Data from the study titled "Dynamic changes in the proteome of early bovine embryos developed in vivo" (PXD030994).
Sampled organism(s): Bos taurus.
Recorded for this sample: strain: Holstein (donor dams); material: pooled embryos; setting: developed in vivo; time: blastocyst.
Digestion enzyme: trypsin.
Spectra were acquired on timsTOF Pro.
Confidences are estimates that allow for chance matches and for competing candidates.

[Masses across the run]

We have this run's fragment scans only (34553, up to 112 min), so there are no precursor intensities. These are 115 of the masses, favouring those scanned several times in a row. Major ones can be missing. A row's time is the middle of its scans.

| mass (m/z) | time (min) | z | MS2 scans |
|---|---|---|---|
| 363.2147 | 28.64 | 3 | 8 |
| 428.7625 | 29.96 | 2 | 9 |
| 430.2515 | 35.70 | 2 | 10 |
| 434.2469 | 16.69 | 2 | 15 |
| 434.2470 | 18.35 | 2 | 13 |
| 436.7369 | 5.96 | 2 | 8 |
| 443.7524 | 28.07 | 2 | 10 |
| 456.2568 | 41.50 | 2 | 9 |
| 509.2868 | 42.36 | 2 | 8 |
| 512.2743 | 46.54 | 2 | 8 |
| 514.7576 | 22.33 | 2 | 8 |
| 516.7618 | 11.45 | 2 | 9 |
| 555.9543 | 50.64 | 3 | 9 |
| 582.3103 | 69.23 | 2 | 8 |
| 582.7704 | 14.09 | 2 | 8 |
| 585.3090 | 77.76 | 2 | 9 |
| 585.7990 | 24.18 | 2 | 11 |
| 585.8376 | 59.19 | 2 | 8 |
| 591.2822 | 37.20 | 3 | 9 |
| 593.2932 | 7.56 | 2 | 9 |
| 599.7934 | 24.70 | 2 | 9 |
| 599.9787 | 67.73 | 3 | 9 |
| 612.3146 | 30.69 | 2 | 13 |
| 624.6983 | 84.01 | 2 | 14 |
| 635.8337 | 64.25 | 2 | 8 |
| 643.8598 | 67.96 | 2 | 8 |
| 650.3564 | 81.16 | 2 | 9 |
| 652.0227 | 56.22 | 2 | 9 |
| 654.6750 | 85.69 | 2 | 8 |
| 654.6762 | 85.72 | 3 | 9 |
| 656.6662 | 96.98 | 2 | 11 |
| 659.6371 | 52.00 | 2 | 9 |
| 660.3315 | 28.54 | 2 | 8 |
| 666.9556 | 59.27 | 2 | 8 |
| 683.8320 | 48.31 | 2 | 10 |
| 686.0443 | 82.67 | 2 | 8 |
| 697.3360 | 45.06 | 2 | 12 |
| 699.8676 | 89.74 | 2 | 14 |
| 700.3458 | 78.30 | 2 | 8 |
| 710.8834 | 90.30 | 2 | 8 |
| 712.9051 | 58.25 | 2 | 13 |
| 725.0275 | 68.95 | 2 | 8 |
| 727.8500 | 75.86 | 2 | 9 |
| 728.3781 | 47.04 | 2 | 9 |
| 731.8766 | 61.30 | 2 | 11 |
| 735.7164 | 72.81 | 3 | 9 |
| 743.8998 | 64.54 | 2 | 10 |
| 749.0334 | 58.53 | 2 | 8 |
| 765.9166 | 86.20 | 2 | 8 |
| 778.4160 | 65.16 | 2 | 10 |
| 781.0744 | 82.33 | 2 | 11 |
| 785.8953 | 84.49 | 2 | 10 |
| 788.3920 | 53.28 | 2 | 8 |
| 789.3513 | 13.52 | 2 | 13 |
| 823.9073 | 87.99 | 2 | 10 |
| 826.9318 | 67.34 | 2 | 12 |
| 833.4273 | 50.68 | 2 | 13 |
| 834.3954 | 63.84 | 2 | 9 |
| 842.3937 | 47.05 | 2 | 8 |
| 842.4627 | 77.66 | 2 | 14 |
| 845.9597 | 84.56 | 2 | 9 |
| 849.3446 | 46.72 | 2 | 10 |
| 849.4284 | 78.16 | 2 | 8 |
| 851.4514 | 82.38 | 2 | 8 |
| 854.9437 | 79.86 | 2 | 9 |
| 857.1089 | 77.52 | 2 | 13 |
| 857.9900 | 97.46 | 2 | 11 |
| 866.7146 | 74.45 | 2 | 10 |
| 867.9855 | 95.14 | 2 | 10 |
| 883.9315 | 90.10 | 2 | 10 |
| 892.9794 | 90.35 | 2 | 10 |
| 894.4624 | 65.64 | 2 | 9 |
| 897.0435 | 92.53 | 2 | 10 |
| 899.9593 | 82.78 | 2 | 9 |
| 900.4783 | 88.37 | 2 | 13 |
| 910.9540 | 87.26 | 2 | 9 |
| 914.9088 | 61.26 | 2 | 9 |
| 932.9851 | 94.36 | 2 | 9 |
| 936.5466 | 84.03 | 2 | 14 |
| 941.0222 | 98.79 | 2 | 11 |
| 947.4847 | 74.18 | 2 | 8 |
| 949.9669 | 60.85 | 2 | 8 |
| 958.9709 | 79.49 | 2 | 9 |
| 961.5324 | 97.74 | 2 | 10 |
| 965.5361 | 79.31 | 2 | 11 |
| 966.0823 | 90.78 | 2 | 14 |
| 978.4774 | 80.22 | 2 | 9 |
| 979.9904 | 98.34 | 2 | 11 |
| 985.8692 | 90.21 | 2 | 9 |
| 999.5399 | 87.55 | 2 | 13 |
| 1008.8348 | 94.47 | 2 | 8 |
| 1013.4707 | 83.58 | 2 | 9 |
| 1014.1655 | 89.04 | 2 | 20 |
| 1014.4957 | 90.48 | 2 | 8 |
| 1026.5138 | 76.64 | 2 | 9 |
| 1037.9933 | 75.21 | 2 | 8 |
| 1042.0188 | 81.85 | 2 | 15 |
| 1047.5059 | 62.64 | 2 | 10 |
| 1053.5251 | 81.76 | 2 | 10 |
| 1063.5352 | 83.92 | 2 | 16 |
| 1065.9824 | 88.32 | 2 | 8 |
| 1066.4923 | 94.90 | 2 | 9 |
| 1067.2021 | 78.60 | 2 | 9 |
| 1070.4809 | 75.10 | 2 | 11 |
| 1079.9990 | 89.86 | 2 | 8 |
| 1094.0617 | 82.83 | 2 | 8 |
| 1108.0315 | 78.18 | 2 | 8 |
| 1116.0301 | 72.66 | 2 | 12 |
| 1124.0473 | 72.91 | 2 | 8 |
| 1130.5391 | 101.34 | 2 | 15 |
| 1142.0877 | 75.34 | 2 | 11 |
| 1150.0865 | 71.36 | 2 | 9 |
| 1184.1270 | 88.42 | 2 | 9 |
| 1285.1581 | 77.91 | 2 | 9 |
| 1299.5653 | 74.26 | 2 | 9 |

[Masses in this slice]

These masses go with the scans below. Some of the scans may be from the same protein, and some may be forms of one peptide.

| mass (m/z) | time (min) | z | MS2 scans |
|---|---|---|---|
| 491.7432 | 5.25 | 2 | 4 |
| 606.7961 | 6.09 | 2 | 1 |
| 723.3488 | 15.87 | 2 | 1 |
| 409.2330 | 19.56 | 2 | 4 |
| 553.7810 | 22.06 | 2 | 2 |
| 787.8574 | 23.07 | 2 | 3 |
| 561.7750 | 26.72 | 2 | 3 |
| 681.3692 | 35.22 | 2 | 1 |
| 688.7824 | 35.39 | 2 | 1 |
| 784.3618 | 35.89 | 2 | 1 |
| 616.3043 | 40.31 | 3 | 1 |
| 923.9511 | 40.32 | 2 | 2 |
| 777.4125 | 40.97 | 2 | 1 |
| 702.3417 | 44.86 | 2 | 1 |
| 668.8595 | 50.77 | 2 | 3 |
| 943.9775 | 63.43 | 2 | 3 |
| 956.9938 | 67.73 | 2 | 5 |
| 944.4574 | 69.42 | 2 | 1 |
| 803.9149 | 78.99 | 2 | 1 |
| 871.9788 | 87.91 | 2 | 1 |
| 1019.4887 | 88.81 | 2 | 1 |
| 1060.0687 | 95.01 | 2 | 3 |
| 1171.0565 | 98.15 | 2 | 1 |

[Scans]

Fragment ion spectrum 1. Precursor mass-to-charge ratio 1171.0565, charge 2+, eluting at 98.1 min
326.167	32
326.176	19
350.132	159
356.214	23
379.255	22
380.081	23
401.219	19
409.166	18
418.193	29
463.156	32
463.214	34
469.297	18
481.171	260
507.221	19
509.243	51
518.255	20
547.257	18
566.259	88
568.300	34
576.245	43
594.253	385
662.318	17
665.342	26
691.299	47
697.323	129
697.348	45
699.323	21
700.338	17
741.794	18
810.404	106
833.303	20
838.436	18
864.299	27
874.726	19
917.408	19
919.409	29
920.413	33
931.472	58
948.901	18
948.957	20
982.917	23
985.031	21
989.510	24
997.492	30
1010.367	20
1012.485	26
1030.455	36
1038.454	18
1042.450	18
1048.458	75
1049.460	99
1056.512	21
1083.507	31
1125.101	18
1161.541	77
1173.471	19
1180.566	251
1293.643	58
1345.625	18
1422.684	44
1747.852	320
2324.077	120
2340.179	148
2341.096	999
Top hit: SDFMLPDLELPSWLSTGNYR - very strong
Source protein: Ganglioside GM2 activator (GM2A, E1BI28)
Fragment ions:
ion	m/z
LPD internal	326.167
b3	350.132
LEL internal	356.214
b4-H2O	463.156
b4	481.171
DFML internal	507.221
y4	509.243
a5	566.259
b5-H2O	576.245
b5	594.253
PDLELP internal	665.342
y6	697.323
y7	810.404
b8	919.409
b8 isotope	920.413
b9-H2O	1030.455
b9	1048.458
y9	1083.507
b10	1161.541
y10	1180.566
y11	1293.643
b12	1345.625
y12	1422.684
y15	1747.852
parent	2341.096

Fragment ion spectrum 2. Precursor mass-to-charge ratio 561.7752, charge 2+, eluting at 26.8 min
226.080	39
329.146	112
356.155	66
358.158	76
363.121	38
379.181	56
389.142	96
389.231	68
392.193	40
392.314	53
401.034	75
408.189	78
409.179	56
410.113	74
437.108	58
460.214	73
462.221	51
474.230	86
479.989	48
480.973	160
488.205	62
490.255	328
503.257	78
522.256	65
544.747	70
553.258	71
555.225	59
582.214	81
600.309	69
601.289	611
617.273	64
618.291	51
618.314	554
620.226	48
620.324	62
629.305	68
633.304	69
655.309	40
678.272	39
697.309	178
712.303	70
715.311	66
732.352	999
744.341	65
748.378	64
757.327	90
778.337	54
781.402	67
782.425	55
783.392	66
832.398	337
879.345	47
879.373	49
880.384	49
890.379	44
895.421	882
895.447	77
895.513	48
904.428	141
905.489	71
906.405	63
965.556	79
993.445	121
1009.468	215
Top hit: LNYNQLSDR - very strong
Source protein: Prolargin (PRELP, Q9GKN8)
Fragment ions:
ion	m/z
b4-NH3	488.205
y4	490.255
parent-NH3^2	553.258
y5-H2O	600.309
y5-NH3	601.289
y5	618.314
b5	633.304
y6	732.352
y7	895.421
y8	1009.468

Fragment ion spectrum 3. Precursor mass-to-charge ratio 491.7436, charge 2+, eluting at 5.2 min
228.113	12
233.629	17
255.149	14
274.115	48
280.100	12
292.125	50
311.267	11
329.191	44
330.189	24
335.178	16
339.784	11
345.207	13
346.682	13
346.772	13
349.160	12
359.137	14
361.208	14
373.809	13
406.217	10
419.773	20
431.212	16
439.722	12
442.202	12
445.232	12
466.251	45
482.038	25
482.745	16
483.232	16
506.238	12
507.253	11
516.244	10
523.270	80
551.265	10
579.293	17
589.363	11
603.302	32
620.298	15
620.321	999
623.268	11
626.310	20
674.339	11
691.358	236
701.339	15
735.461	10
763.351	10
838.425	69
Top hit: GSFAPGHGPR - very strong
Source protein: Transmembrane protein 160 (TMEM160, Q24JY6)
Fragment ions:
ion	m/z
b3-H2O	274.115
b3	292.125
y3	329.191
PGHG internal	349.160
b5-H2O	442.202
y4	466.251
parent-NH3^2	483.232
y5-NH3	506.238
y5	523.270
y6	620.321
y7	691.358
y8	838.425

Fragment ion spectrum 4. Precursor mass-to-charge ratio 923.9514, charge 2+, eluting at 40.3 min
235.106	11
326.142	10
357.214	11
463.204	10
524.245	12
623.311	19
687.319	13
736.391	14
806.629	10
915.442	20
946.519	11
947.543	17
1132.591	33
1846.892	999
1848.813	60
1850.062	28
Top hit: AYQSQHGEPLLVEYGR - strong
Source protein: Galactose-1-phosphate uridylyltransferase (GALT, A0AAF6DM13)
Fragment ions:
ion	m/z
b2	235.106
y4	524.245
y5	623.311
y6	736.391
parent-NH3^2	915.442
y8	946.519
y10	1132.591
parent	1846.892

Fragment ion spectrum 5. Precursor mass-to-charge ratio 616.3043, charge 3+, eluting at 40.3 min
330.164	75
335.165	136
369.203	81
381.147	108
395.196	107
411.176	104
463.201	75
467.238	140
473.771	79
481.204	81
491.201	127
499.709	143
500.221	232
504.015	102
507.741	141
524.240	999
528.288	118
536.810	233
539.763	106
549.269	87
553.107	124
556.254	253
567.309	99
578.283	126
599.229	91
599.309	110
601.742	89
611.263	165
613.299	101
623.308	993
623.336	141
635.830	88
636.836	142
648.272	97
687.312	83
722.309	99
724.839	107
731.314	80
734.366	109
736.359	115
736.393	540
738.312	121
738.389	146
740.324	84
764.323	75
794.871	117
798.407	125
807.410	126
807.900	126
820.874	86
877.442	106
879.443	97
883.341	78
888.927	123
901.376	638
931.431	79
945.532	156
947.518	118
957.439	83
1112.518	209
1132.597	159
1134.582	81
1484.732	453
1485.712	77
Same neutral mass as scan 4, in a different charge state and at about the same time. The peaks in common include that scan's y4, y5, y6 and y10.
Top hit: AYQSQHGEPLLVEYGR - strong
Source protein: Galactose-1-phosphate uridylyltransferase (GALT, A0AAF6DM13)
Fragment ions:
ion	m/z
a3	335.165
y3	395.196
y8^2	473.771
b9-NH3^2	491.201
b9^2	499.709
y4	524.240
b10^2	556.254
y5	623.308
y13-NH3^2	734.366
y6	736.393
y15-H2O^2	879.443
b8	901.376
y10	1132.597
y13	1484.732

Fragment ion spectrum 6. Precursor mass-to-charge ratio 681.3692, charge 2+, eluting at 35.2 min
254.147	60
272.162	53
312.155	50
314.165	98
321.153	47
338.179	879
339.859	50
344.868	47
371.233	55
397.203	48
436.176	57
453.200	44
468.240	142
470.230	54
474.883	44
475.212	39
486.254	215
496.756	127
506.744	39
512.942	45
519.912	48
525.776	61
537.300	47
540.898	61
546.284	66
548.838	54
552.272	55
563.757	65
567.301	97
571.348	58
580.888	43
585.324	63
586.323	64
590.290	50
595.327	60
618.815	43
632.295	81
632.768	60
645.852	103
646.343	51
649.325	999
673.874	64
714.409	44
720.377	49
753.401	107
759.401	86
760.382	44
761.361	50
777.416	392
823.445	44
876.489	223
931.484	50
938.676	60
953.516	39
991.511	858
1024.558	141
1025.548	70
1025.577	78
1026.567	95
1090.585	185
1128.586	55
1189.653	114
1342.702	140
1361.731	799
Top hit: ATVVDVKPVDYR - very strong
Source protein: Replication protein A subunit (RPA1, Q0VCV0)
Fragment ions:
ion	m/z
b3-H2O	254.147
b3	272.162
PVD internal	312.155
y2-NH3	321.153
y2	338.179
b4	371.233
y3-NH3	436.176
y3	453.200
b5-H2O	468.240
PVDY internal	475.212
b5	486.254
y4	552.272
b6-H2O	567.301
b6	585.324
y10-H2O^2	586.323
y10^2	595.327
y5-NH3	632.295
y11^2	645.852
y5	649.325
y6-H2O	759.401
y6-NH3	760.382
y6	777.416
y7	876.489
y8	991.511
b10	1024.558
y9	1090.585
y10	1189.653
parent	1361.731

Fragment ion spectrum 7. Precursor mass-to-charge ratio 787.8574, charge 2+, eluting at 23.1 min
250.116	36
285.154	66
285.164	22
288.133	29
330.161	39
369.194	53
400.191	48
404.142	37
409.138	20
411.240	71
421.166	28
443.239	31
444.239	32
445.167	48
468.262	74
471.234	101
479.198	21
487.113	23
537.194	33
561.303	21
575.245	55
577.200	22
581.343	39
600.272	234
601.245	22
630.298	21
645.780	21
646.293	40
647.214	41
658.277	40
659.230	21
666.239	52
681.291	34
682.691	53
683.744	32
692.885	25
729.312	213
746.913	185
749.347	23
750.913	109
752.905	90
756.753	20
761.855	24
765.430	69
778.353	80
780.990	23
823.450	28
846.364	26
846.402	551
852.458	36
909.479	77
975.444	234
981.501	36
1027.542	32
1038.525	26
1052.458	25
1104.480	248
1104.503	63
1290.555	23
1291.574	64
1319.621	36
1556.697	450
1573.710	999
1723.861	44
Top hit: AAAAWEEPSSGNGTAR - strong
Source protein: Protein RCC2 (RCC2, A6QL85)
Fragment ions:
ion	m/z
b4	285.154
AAAW internal	400.191
a5	443.239
WEE internal	445.167
b5	471.234
b6	600.272
y12^2	645.780
y13^2	681.291
b7	729.312
y8	749.347
y9	846.402
y10	975.444
y11	1104.503
y12	1290.555

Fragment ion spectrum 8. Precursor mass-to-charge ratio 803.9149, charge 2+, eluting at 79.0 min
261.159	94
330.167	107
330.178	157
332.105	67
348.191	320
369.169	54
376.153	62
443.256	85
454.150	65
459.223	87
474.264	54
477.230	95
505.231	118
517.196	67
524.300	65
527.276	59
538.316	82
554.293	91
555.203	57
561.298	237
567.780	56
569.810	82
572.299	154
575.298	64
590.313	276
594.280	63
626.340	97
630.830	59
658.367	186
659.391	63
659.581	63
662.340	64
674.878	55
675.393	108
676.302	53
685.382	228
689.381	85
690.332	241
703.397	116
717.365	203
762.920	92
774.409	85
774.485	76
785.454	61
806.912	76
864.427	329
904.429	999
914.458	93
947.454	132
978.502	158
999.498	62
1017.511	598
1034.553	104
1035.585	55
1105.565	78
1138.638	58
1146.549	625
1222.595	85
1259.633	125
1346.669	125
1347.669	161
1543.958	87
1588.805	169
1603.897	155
Top hit: LFSIELVDESGEIR - very strong
Source protein: Replication protein A subunit (RPA1, Q0VCV0)
Fragment ions:
ion	m/z
b2	261.159
b3-H2O	330.178
DES internal	332.105
b3	348.191
b4-H2O	443.256
y4	474.264
FSIE internal	477.230
y5	561.298
b5-H2O	572.299
b5	590.313
b6-H2O	685.382
y6	690.332
b6	703.397
y8	904.429
y9-H2O	999.498
y9	1017.511
y10	1146.549
y11	1259.633
y12	1346.669
y12 isotope	1347.669

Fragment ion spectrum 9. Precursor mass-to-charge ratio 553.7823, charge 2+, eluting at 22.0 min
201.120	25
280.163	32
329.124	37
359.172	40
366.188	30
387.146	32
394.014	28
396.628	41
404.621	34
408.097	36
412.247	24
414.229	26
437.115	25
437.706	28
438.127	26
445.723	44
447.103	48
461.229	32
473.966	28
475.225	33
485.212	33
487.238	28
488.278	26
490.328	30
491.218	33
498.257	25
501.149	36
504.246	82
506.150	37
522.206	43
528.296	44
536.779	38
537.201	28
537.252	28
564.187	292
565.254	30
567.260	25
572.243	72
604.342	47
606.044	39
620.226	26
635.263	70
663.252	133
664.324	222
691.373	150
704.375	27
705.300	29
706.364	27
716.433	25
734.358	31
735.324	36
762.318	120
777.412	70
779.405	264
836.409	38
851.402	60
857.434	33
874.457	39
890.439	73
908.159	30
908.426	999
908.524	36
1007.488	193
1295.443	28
Top hit: VVGC[Carbamidomethyl]SC[Carbamidomethyl]VVVK - very strong
Source protein: Small ribosomal subunit protein eS12 (RPS12, Q76I81)
Fragment ions:
ion	m/z
C[Carbamidomethyl]VV internal	359.172
C[Carbamidomethyl]SC[Carbamidomethyl] internal	408.097
b5-H2O	485.212
y9^2	504.246
y5	604.342
b6	663.252
y6	691.373
b7	762.318
y7	851.402
y8	908.426
y9	1007.488

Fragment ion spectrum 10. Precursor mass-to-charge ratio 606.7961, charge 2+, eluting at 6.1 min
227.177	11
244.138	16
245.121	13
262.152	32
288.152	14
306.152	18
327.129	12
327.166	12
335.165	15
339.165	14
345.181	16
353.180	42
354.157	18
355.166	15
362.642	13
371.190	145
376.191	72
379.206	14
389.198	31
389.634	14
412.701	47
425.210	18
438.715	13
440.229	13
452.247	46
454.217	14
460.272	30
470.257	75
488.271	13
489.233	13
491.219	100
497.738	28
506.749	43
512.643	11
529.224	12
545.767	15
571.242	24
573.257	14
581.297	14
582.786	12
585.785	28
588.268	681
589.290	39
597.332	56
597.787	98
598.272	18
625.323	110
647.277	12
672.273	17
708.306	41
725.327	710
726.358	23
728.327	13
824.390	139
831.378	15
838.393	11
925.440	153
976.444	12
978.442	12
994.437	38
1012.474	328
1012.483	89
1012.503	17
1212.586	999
Top hit: SLSTVHPDNSR - very strong
Source protein: Sideroflexin-4 (SFXN4, Q3T0M2)
Fragment ions:
ion	m/z
y2-H2O	244.138
y2-NH3	245.121
y2	262.152
b3	288.152
PDN internal	327.129
y6-H2O^2	354.157
b4-H2O	371.190
y3	376.191
b4	389.198
y7^2	412.701
STVH internal	425.210
y8-H2O^2	454.217
a5	460.272
b5-H2O	470.257
b5	488.271
y4	491.219
y9-H2O^2	497.738
y9^2	506.749
y5-NH3	571.242
y5	588.268
a6	597.332
parent-H2O^2	597.787
parent-NH3^2	598.272
b6	625.323
y6-NH3	708.306
y6	725.327
y7	824.390
y8	925.440
y9	1012.483
parent	1212.586

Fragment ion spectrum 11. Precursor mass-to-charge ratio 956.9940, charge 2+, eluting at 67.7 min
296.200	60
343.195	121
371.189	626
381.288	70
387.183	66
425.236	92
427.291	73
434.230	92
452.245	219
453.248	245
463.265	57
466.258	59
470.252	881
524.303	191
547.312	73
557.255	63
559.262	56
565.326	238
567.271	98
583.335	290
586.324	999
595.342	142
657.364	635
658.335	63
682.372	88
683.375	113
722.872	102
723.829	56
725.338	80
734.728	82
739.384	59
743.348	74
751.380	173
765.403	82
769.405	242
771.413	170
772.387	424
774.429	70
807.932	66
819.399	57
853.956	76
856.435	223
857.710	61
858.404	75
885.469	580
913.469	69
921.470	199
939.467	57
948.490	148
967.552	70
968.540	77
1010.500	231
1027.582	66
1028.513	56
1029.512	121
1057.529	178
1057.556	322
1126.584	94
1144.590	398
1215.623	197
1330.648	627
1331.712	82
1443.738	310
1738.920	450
Top hit: SSPVVIDASTAIDAPSNLR - very strong
Source protein: Fibronectin (FN1, P07589)
Fragment ions:
ion	m/z
a4	343.195
b4	371.189
IDAS internal	387.183
b5-H2O	452.245
b5	470.252
PVVID internal	524.303
b6-H2O	565.326
b6	583.335
y5	586.324
PVVIDA internal	595.342
y6	657.364
b8-H2O	751.380
b8	769.405
y7	772.387
b9	856.435
y8	885.469
y18^2	913.469
b10-H2O	939.467
parent-NH3^2	948.490
b11-H2O	1010.500
b11	1028.513
y10	1057.556
y11-H2O	1126.584
y11	1144.590
y12	1215.623
y13	1330.648
y14	1443.738
y17	1738.920

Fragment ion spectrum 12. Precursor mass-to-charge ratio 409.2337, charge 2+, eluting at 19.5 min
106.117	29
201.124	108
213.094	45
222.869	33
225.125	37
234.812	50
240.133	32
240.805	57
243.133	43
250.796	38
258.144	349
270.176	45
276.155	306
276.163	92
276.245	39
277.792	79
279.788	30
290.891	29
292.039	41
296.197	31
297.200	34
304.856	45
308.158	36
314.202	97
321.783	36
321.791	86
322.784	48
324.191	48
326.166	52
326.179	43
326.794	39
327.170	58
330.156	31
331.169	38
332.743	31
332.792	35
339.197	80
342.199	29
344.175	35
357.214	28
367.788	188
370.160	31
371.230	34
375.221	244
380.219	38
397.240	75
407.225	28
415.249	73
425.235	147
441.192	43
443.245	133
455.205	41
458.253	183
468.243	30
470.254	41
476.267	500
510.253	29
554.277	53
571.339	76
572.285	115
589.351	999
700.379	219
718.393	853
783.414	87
Top hit: VELTVEK - moderate / VEITVEK - very weak
These differ only by I and L, which have the same mass.
Source protein: Ganglioside GM2 activator (GM2A, E1BI28)
Fragment ions (best match):
ion	m/z
a2	201.124
EL internal	243.133
y2-H2O	258.144
y2	276.155
a3	314.202
b3-H2O	324.191
b3	342.199
y3-H2O	357.214
y3	375.221
a4	415.249
b4-H2O	425.235
b4	443.245
y4-H2O	458.253
y4	476.267
y5-H2O	571.339
y5	589.351
y6-H2O	700.379
y6	718.393

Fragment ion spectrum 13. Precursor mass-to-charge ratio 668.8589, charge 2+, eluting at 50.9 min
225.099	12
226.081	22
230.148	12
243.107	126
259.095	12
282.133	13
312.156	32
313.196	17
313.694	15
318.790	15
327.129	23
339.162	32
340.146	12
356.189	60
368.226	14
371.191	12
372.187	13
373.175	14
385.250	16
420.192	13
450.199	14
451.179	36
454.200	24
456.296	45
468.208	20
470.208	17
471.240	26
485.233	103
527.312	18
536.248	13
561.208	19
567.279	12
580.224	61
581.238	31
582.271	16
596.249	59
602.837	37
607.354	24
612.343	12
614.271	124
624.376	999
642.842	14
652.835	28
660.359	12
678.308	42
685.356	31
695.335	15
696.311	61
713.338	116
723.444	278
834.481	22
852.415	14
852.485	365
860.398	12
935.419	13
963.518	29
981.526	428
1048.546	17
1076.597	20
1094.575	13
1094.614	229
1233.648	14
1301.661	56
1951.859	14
Top hit: NQLEEVPAALPR - very strong
Source protein: Prolargin (PRELP, Q9GKN8)
Fragment ions:
ion	m/z
b2-H2O	225.099
b2-NH3	226.081
b2	243.107
b3-NH3	339.162
b3	356.189
y3-NH3	368.226
QLE internal	371.191
y3	385.250
b4-NH3	468.208
LEEV internal	471.240
b4	485.233
y11-H2O^2	602.837
y6-NH3	607.354
b5	614.271
y6	624.376
b6-H2O	695.335
b6-NH3	696.311
b6	713.338
y7	723.444
y8-H2O	834.481
y8	852.485
y9-H2O	963.518
y9	981.526
y10-H2O	1076.597
y10	1094.614

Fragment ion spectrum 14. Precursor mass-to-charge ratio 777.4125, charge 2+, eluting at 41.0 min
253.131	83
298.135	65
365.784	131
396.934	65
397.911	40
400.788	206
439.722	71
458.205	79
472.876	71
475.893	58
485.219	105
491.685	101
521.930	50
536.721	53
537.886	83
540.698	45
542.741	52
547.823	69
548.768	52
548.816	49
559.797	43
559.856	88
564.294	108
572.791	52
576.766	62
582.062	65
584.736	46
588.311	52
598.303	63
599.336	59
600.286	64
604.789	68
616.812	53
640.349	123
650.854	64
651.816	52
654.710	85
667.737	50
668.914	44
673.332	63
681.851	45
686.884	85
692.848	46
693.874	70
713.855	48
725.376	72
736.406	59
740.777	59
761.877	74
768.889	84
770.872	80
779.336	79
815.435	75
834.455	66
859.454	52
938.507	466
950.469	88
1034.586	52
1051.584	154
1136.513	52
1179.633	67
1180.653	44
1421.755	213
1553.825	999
Top hit: NLM[Oxidation]QLNLAHNTLR - strong
Source protein: Prolargin (PRELP, Q9GKN8)
Fragment ions:
ion	m/z
b4-H2O	485.219
b5-H2O	598.303
y5	640.349
b12-NH3^2	681.851
parent-NH3^2	768.889
y8	938.507
y9-NH3	1034.586
y9	1051.584
y12-H2O	1421.755
parent	1553.825

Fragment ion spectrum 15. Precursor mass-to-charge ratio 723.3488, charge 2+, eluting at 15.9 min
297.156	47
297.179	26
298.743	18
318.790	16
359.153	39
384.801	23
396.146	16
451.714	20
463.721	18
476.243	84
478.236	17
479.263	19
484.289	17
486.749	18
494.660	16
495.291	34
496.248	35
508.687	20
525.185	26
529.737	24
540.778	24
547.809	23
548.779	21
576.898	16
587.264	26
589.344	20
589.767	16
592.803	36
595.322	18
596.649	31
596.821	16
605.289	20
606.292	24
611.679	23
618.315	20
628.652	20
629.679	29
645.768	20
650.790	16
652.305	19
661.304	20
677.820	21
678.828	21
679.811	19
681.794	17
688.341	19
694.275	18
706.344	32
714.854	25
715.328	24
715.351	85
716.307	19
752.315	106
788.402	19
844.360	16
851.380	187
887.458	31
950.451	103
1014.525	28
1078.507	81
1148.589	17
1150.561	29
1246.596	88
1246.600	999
Top hit: AQPAGAVVM[Oxidation]EGSNAK - very strong
Source protein: Pleiotropic regulator 1 (PLRG1, Q2KID6)
Fragment ions:
ion	m/z
b3	297.156
y5	476.243
b6-H2O	478.236
PAGAVV internal	495.291
b6	496.248
y6-H2O	587.264
b7	595.322
y6	605.289
y14-H2O^2	678.828
parent-NH3^2	714.854
y7	752.315
y8	851.380
y9	950.451
y11	1078.507
y13	1246.600

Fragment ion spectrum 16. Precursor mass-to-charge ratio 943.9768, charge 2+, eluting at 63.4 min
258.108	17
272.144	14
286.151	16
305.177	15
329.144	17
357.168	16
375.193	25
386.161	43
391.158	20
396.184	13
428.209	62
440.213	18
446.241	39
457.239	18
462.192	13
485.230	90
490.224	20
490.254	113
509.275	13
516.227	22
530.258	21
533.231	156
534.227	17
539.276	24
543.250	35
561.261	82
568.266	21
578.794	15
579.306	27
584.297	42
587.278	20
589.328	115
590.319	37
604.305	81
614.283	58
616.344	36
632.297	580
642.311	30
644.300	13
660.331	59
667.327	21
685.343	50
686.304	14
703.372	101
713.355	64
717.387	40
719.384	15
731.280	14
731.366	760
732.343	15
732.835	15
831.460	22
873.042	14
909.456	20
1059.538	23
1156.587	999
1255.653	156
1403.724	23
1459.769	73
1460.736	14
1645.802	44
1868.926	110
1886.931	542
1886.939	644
Top hit: AAVDAGFVPNDLQVGQTGK - very strong
Source protein: a variant or close relative of Electron transfer flavoprotein subunit alpha, mitochondrial (ETFA, Q2KJE4)
Fragment ions:
ion	m/z
y3	305.177
b4	357.168
DAGF internal	391.158
b5	428.209
PNDL internal	440.213
a6	457.239
b6	485.230
y5	490.254
PNDLQ internal	568.266
y11^2	578.794
y6	589.328
a7	604.305
b7-H2O	614.283
b7	632.297
a8	703.372
b8-H2O	713.355
y7	717.387
b8	731.366
y10	1059.538
y11	1156.587
y12	1255.653
y16	1645.802
parent	1886.939

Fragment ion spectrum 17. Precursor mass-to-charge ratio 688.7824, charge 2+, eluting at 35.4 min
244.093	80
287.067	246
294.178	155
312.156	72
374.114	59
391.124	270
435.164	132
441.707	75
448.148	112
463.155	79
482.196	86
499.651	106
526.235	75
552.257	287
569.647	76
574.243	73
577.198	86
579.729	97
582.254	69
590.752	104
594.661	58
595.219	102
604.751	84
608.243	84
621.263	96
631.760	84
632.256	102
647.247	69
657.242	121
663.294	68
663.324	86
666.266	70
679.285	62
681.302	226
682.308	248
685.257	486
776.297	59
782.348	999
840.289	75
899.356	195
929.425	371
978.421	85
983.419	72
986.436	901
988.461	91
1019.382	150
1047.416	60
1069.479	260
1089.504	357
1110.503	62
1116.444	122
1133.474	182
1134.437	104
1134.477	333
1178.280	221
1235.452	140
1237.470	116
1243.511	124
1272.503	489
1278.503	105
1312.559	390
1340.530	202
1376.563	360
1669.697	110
Top hit: NEM[Oxidation]GFTEEEFK - very strong
Source protein: Adenosine deaminase (ADA, P56658)
Fragment ions:
ion	m/z
b2	244.093
y2	294.178
b3	391.124
b4	448.148
y4	552.257
b5-H2O	577.198
b5	595.219
y10^2	631.760
y5-H2O	663.294
y5	681.302
y6	782.348
y7	929.425
y8	986.436
b9-CH4SO	1019.382
y9-CH4SO	1069.479
y9-NH3	1116.444
y9	1133.474
parent	1376.563

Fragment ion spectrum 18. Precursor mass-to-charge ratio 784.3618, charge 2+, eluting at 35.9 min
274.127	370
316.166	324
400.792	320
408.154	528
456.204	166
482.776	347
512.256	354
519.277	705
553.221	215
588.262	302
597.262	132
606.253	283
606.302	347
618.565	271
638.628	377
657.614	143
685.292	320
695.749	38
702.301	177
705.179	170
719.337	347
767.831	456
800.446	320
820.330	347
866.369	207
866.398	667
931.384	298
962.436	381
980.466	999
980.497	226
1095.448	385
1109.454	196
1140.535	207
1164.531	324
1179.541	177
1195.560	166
Top hit: DGSLTNNPYSGDVTK - strong
Source protein: Ubiquitin associated protein 2 (UBAP2, E1BA82)
Fragment ions:
ion	m/z
b5-H2O	456.204
y5	519.277
b6	588.262
y6	606.302
b7	702.301
y9	980.466
y11	1195.560

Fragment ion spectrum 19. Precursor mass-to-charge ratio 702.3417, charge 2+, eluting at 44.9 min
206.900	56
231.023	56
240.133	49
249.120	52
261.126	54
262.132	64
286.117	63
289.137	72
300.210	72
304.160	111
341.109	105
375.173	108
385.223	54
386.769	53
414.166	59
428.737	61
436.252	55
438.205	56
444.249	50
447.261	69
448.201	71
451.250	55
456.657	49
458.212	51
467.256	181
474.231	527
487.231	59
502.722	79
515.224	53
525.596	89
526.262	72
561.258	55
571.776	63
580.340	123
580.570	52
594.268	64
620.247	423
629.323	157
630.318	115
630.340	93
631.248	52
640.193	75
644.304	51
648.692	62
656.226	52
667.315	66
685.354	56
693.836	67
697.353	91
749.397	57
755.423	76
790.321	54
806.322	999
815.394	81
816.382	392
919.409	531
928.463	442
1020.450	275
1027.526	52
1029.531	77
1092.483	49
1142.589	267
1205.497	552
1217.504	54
Top hit: VVNATLWGDDADK - strong
Source protein: Replication protein A subunit (RPA1, Q0VCV0)
Fragment ions:
ion	m/z
y4	448.201
b5-H2O	467.256
b6-H2O	580.340
y11-H2O^2	594.268
y6	620.247
y7	806.322
y8	919.409
y9	1020.450

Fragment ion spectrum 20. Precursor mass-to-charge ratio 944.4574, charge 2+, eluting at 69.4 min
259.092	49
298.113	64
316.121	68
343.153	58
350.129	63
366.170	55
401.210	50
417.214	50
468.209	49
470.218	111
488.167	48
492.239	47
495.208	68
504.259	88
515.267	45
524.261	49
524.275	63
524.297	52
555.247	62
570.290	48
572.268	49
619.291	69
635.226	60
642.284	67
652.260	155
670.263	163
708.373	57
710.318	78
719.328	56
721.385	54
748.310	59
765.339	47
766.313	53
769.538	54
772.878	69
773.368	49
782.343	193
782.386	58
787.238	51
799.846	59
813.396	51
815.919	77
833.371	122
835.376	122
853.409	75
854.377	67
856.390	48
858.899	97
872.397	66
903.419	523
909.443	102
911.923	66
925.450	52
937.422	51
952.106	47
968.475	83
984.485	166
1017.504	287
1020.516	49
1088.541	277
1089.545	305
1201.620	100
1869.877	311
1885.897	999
Top hit: EELNNSIAIADVDLEDK - strong
Source protein: S1 RNA-binding domain-containing protein 1 (SRBD1, G3N3X2)
Fragment ions:
ion	m/z
b2	259.092
NNS-H2O internal	298.113
NNS internal	316.121
b4-H2O	468.209
y4	504.259
y5	619.291
b6-NH3	670.263
y7	833.371
b8-H2O	853.409
b8-NH3	854.377
b9	984.485
y9	1017.504
y10	1088.541
y10 isotope	1089.545
y11	1201.620

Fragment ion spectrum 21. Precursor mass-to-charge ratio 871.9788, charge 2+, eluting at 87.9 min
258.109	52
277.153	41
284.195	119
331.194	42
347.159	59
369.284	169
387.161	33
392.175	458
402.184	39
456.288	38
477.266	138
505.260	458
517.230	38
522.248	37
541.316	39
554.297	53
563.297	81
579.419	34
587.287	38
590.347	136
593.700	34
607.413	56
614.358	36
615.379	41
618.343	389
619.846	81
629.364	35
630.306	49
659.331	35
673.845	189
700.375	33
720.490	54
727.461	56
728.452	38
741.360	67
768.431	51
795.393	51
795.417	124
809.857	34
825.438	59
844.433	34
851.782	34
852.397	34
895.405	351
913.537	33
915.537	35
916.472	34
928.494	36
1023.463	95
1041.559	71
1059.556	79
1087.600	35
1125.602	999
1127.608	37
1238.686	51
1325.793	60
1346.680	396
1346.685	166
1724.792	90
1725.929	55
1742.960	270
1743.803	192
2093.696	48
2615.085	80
Top hit: DLYLIPLSATDPIPSK - strong
Source protein: Death-inducer obliterator 1 (DIDO1, E1BCR2)
Fragment ions:
ion	m/z
y3	331.194
b3	392.175
a4	477.266
b4	505.260
y11-H2O^2	554.297
a5	590.347
b5	618.343
y12^2	619.846
b10	1087.600
y11	1125.602
y12	1238.686

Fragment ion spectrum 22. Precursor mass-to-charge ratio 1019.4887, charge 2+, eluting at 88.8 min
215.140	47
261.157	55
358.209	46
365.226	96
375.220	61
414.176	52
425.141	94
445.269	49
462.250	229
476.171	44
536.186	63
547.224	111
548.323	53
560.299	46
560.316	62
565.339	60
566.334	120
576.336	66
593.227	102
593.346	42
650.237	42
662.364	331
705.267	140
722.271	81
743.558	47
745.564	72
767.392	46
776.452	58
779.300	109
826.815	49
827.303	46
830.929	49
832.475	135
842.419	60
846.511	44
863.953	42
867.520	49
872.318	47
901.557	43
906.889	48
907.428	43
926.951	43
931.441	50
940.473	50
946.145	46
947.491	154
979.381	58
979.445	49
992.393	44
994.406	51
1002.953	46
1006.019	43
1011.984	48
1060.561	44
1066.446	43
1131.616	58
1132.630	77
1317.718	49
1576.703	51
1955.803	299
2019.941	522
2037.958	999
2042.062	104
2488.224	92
Top hit: GWFDSEGQALDGISISDLK - very strong
Source protein: Replication protein A subunit (RPA1, Q0VCV0)
Fragment ions:
ion	m/z
y3	375.220
y4	462.250
b5	593.227
y6	662.364
b6	722.271
b7	779.300
y8	832.475
y9	947.491
y10	1060.561
y11	1131.616
b15	1576.703
parent	2037.958

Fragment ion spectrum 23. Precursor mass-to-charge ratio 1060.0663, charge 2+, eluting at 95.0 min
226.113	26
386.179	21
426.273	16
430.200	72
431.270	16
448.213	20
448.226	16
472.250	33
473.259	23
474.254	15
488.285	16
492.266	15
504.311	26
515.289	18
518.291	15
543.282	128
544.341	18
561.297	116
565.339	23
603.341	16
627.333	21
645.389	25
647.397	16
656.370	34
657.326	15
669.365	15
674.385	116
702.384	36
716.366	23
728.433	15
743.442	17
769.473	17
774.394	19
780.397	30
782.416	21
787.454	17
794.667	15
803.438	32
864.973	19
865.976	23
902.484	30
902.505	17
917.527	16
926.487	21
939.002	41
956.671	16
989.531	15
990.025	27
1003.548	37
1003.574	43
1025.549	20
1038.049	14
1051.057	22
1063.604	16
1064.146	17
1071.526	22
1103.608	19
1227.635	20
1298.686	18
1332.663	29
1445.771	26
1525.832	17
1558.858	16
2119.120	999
Top hit: AATFGLILDDVSLTHLTFGK - very strong
Source protein: Prohibitin 1 (PHB1, Q3T165)
Fragment ions:
ion	m/z
b3-H2O	226.113
b5-H2O	430.200
b5	448.213
b6-H2O	543.282
b6	561.297
y5	565.339
b7-H2O	656.370
b7	674.385
y6	702.384
b8-H2O	769.473
b8	787.454
y7	803.438
y16^2	864.973
b9	902.505
y9	1003.548
parent-H2O^2	1051.057
b13-H2O	1298.686
y12	1332.663
y13	1445.771
y14	1558.858
parent	2119.120

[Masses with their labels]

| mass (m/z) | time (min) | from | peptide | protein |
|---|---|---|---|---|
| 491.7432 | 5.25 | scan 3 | GSFAPGHGPR | TMEM160 |
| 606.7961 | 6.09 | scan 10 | SLSTVHPDNSR | SFXN4 |
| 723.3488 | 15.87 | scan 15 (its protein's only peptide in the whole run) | AQPAGAVVM[Oxidation]EGSNAK | PLRG1 (rests on one peptide) |
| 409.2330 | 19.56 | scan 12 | VELTVEK (I or L uncertain) | GM2A |
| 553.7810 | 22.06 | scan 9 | VVGC[Carbamidomethyl]SC[Carbamidomethyl]VVVK | RPS12 |
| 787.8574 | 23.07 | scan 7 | AAAAWEEPSSGNGTAR | RCC2 |
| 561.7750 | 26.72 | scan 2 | LNYNQLSDR | PRELP |
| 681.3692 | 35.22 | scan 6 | ATVVDVKPVDYR | RPA1 |
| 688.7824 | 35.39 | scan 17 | NEM[Oxidation]GFTEEEFK | ADA |
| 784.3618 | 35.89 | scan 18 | DGSLTNNPYSGDVTK | UBAP2 |
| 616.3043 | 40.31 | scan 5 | AYQSQHGEPLLVEYGR | GALT |
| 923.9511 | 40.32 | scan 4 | AYQSQHGEPLLVEYGR | GALT |
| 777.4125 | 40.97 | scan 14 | NLM[Oxidation]QLNLAHNTLR | PRELP |
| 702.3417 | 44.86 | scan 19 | VVNATLWGDDADK | RPA1 |
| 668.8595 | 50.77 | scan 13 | NQLEEVPAALPR | PRELP |
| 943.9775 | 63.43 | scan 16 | AAVDAGFVPNDLQVGQTGK | a variant or close relative of ETFA |
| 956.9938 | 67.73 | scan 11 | SSPVVIDASTAIDAPSNLR | FN1 |
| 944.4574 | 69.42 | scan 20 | EELNNSIAIADVDLEDK | SRBD1 |
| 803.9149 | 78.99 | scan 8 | LFSIELVDESGEIR | RPA1 |
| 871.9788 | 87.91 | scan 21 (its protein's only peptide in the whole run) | DLYLIPLSATDPIPSK | DIDO1 (rests on one peptide) |
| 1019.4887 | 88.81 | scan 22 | GWFDSEGQALDGISISDLK | RPA1 |
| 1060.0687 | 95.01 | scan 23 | AATFGLILDDVSLTHLTFGK | PHB1 |
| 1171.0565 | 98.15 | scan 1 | SDFMLPDLELPSWLSTGNYR | GM2A |

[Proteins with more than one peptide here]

- Scans 1 and 12: 2 peptides of Ganglioside GM2 activator (GM2A, E1BI28). These scans cover residues 72-78 and 140-159 of its 183 residues.
- Scans 2, 13 and 14: 3 peptides of Prolargin (PRELP, Q9GKN8). These scans cover residues 159-170, 221-233 and 272-280 of its 381 residues.
- Scans 6, 8, 19 and 22: 4 peptides of Replication protein A subunit (RPA1, Q0VCV0). These scans cover residues 221-234, 355-367, 413-431 and 589-600 of its 616 residues.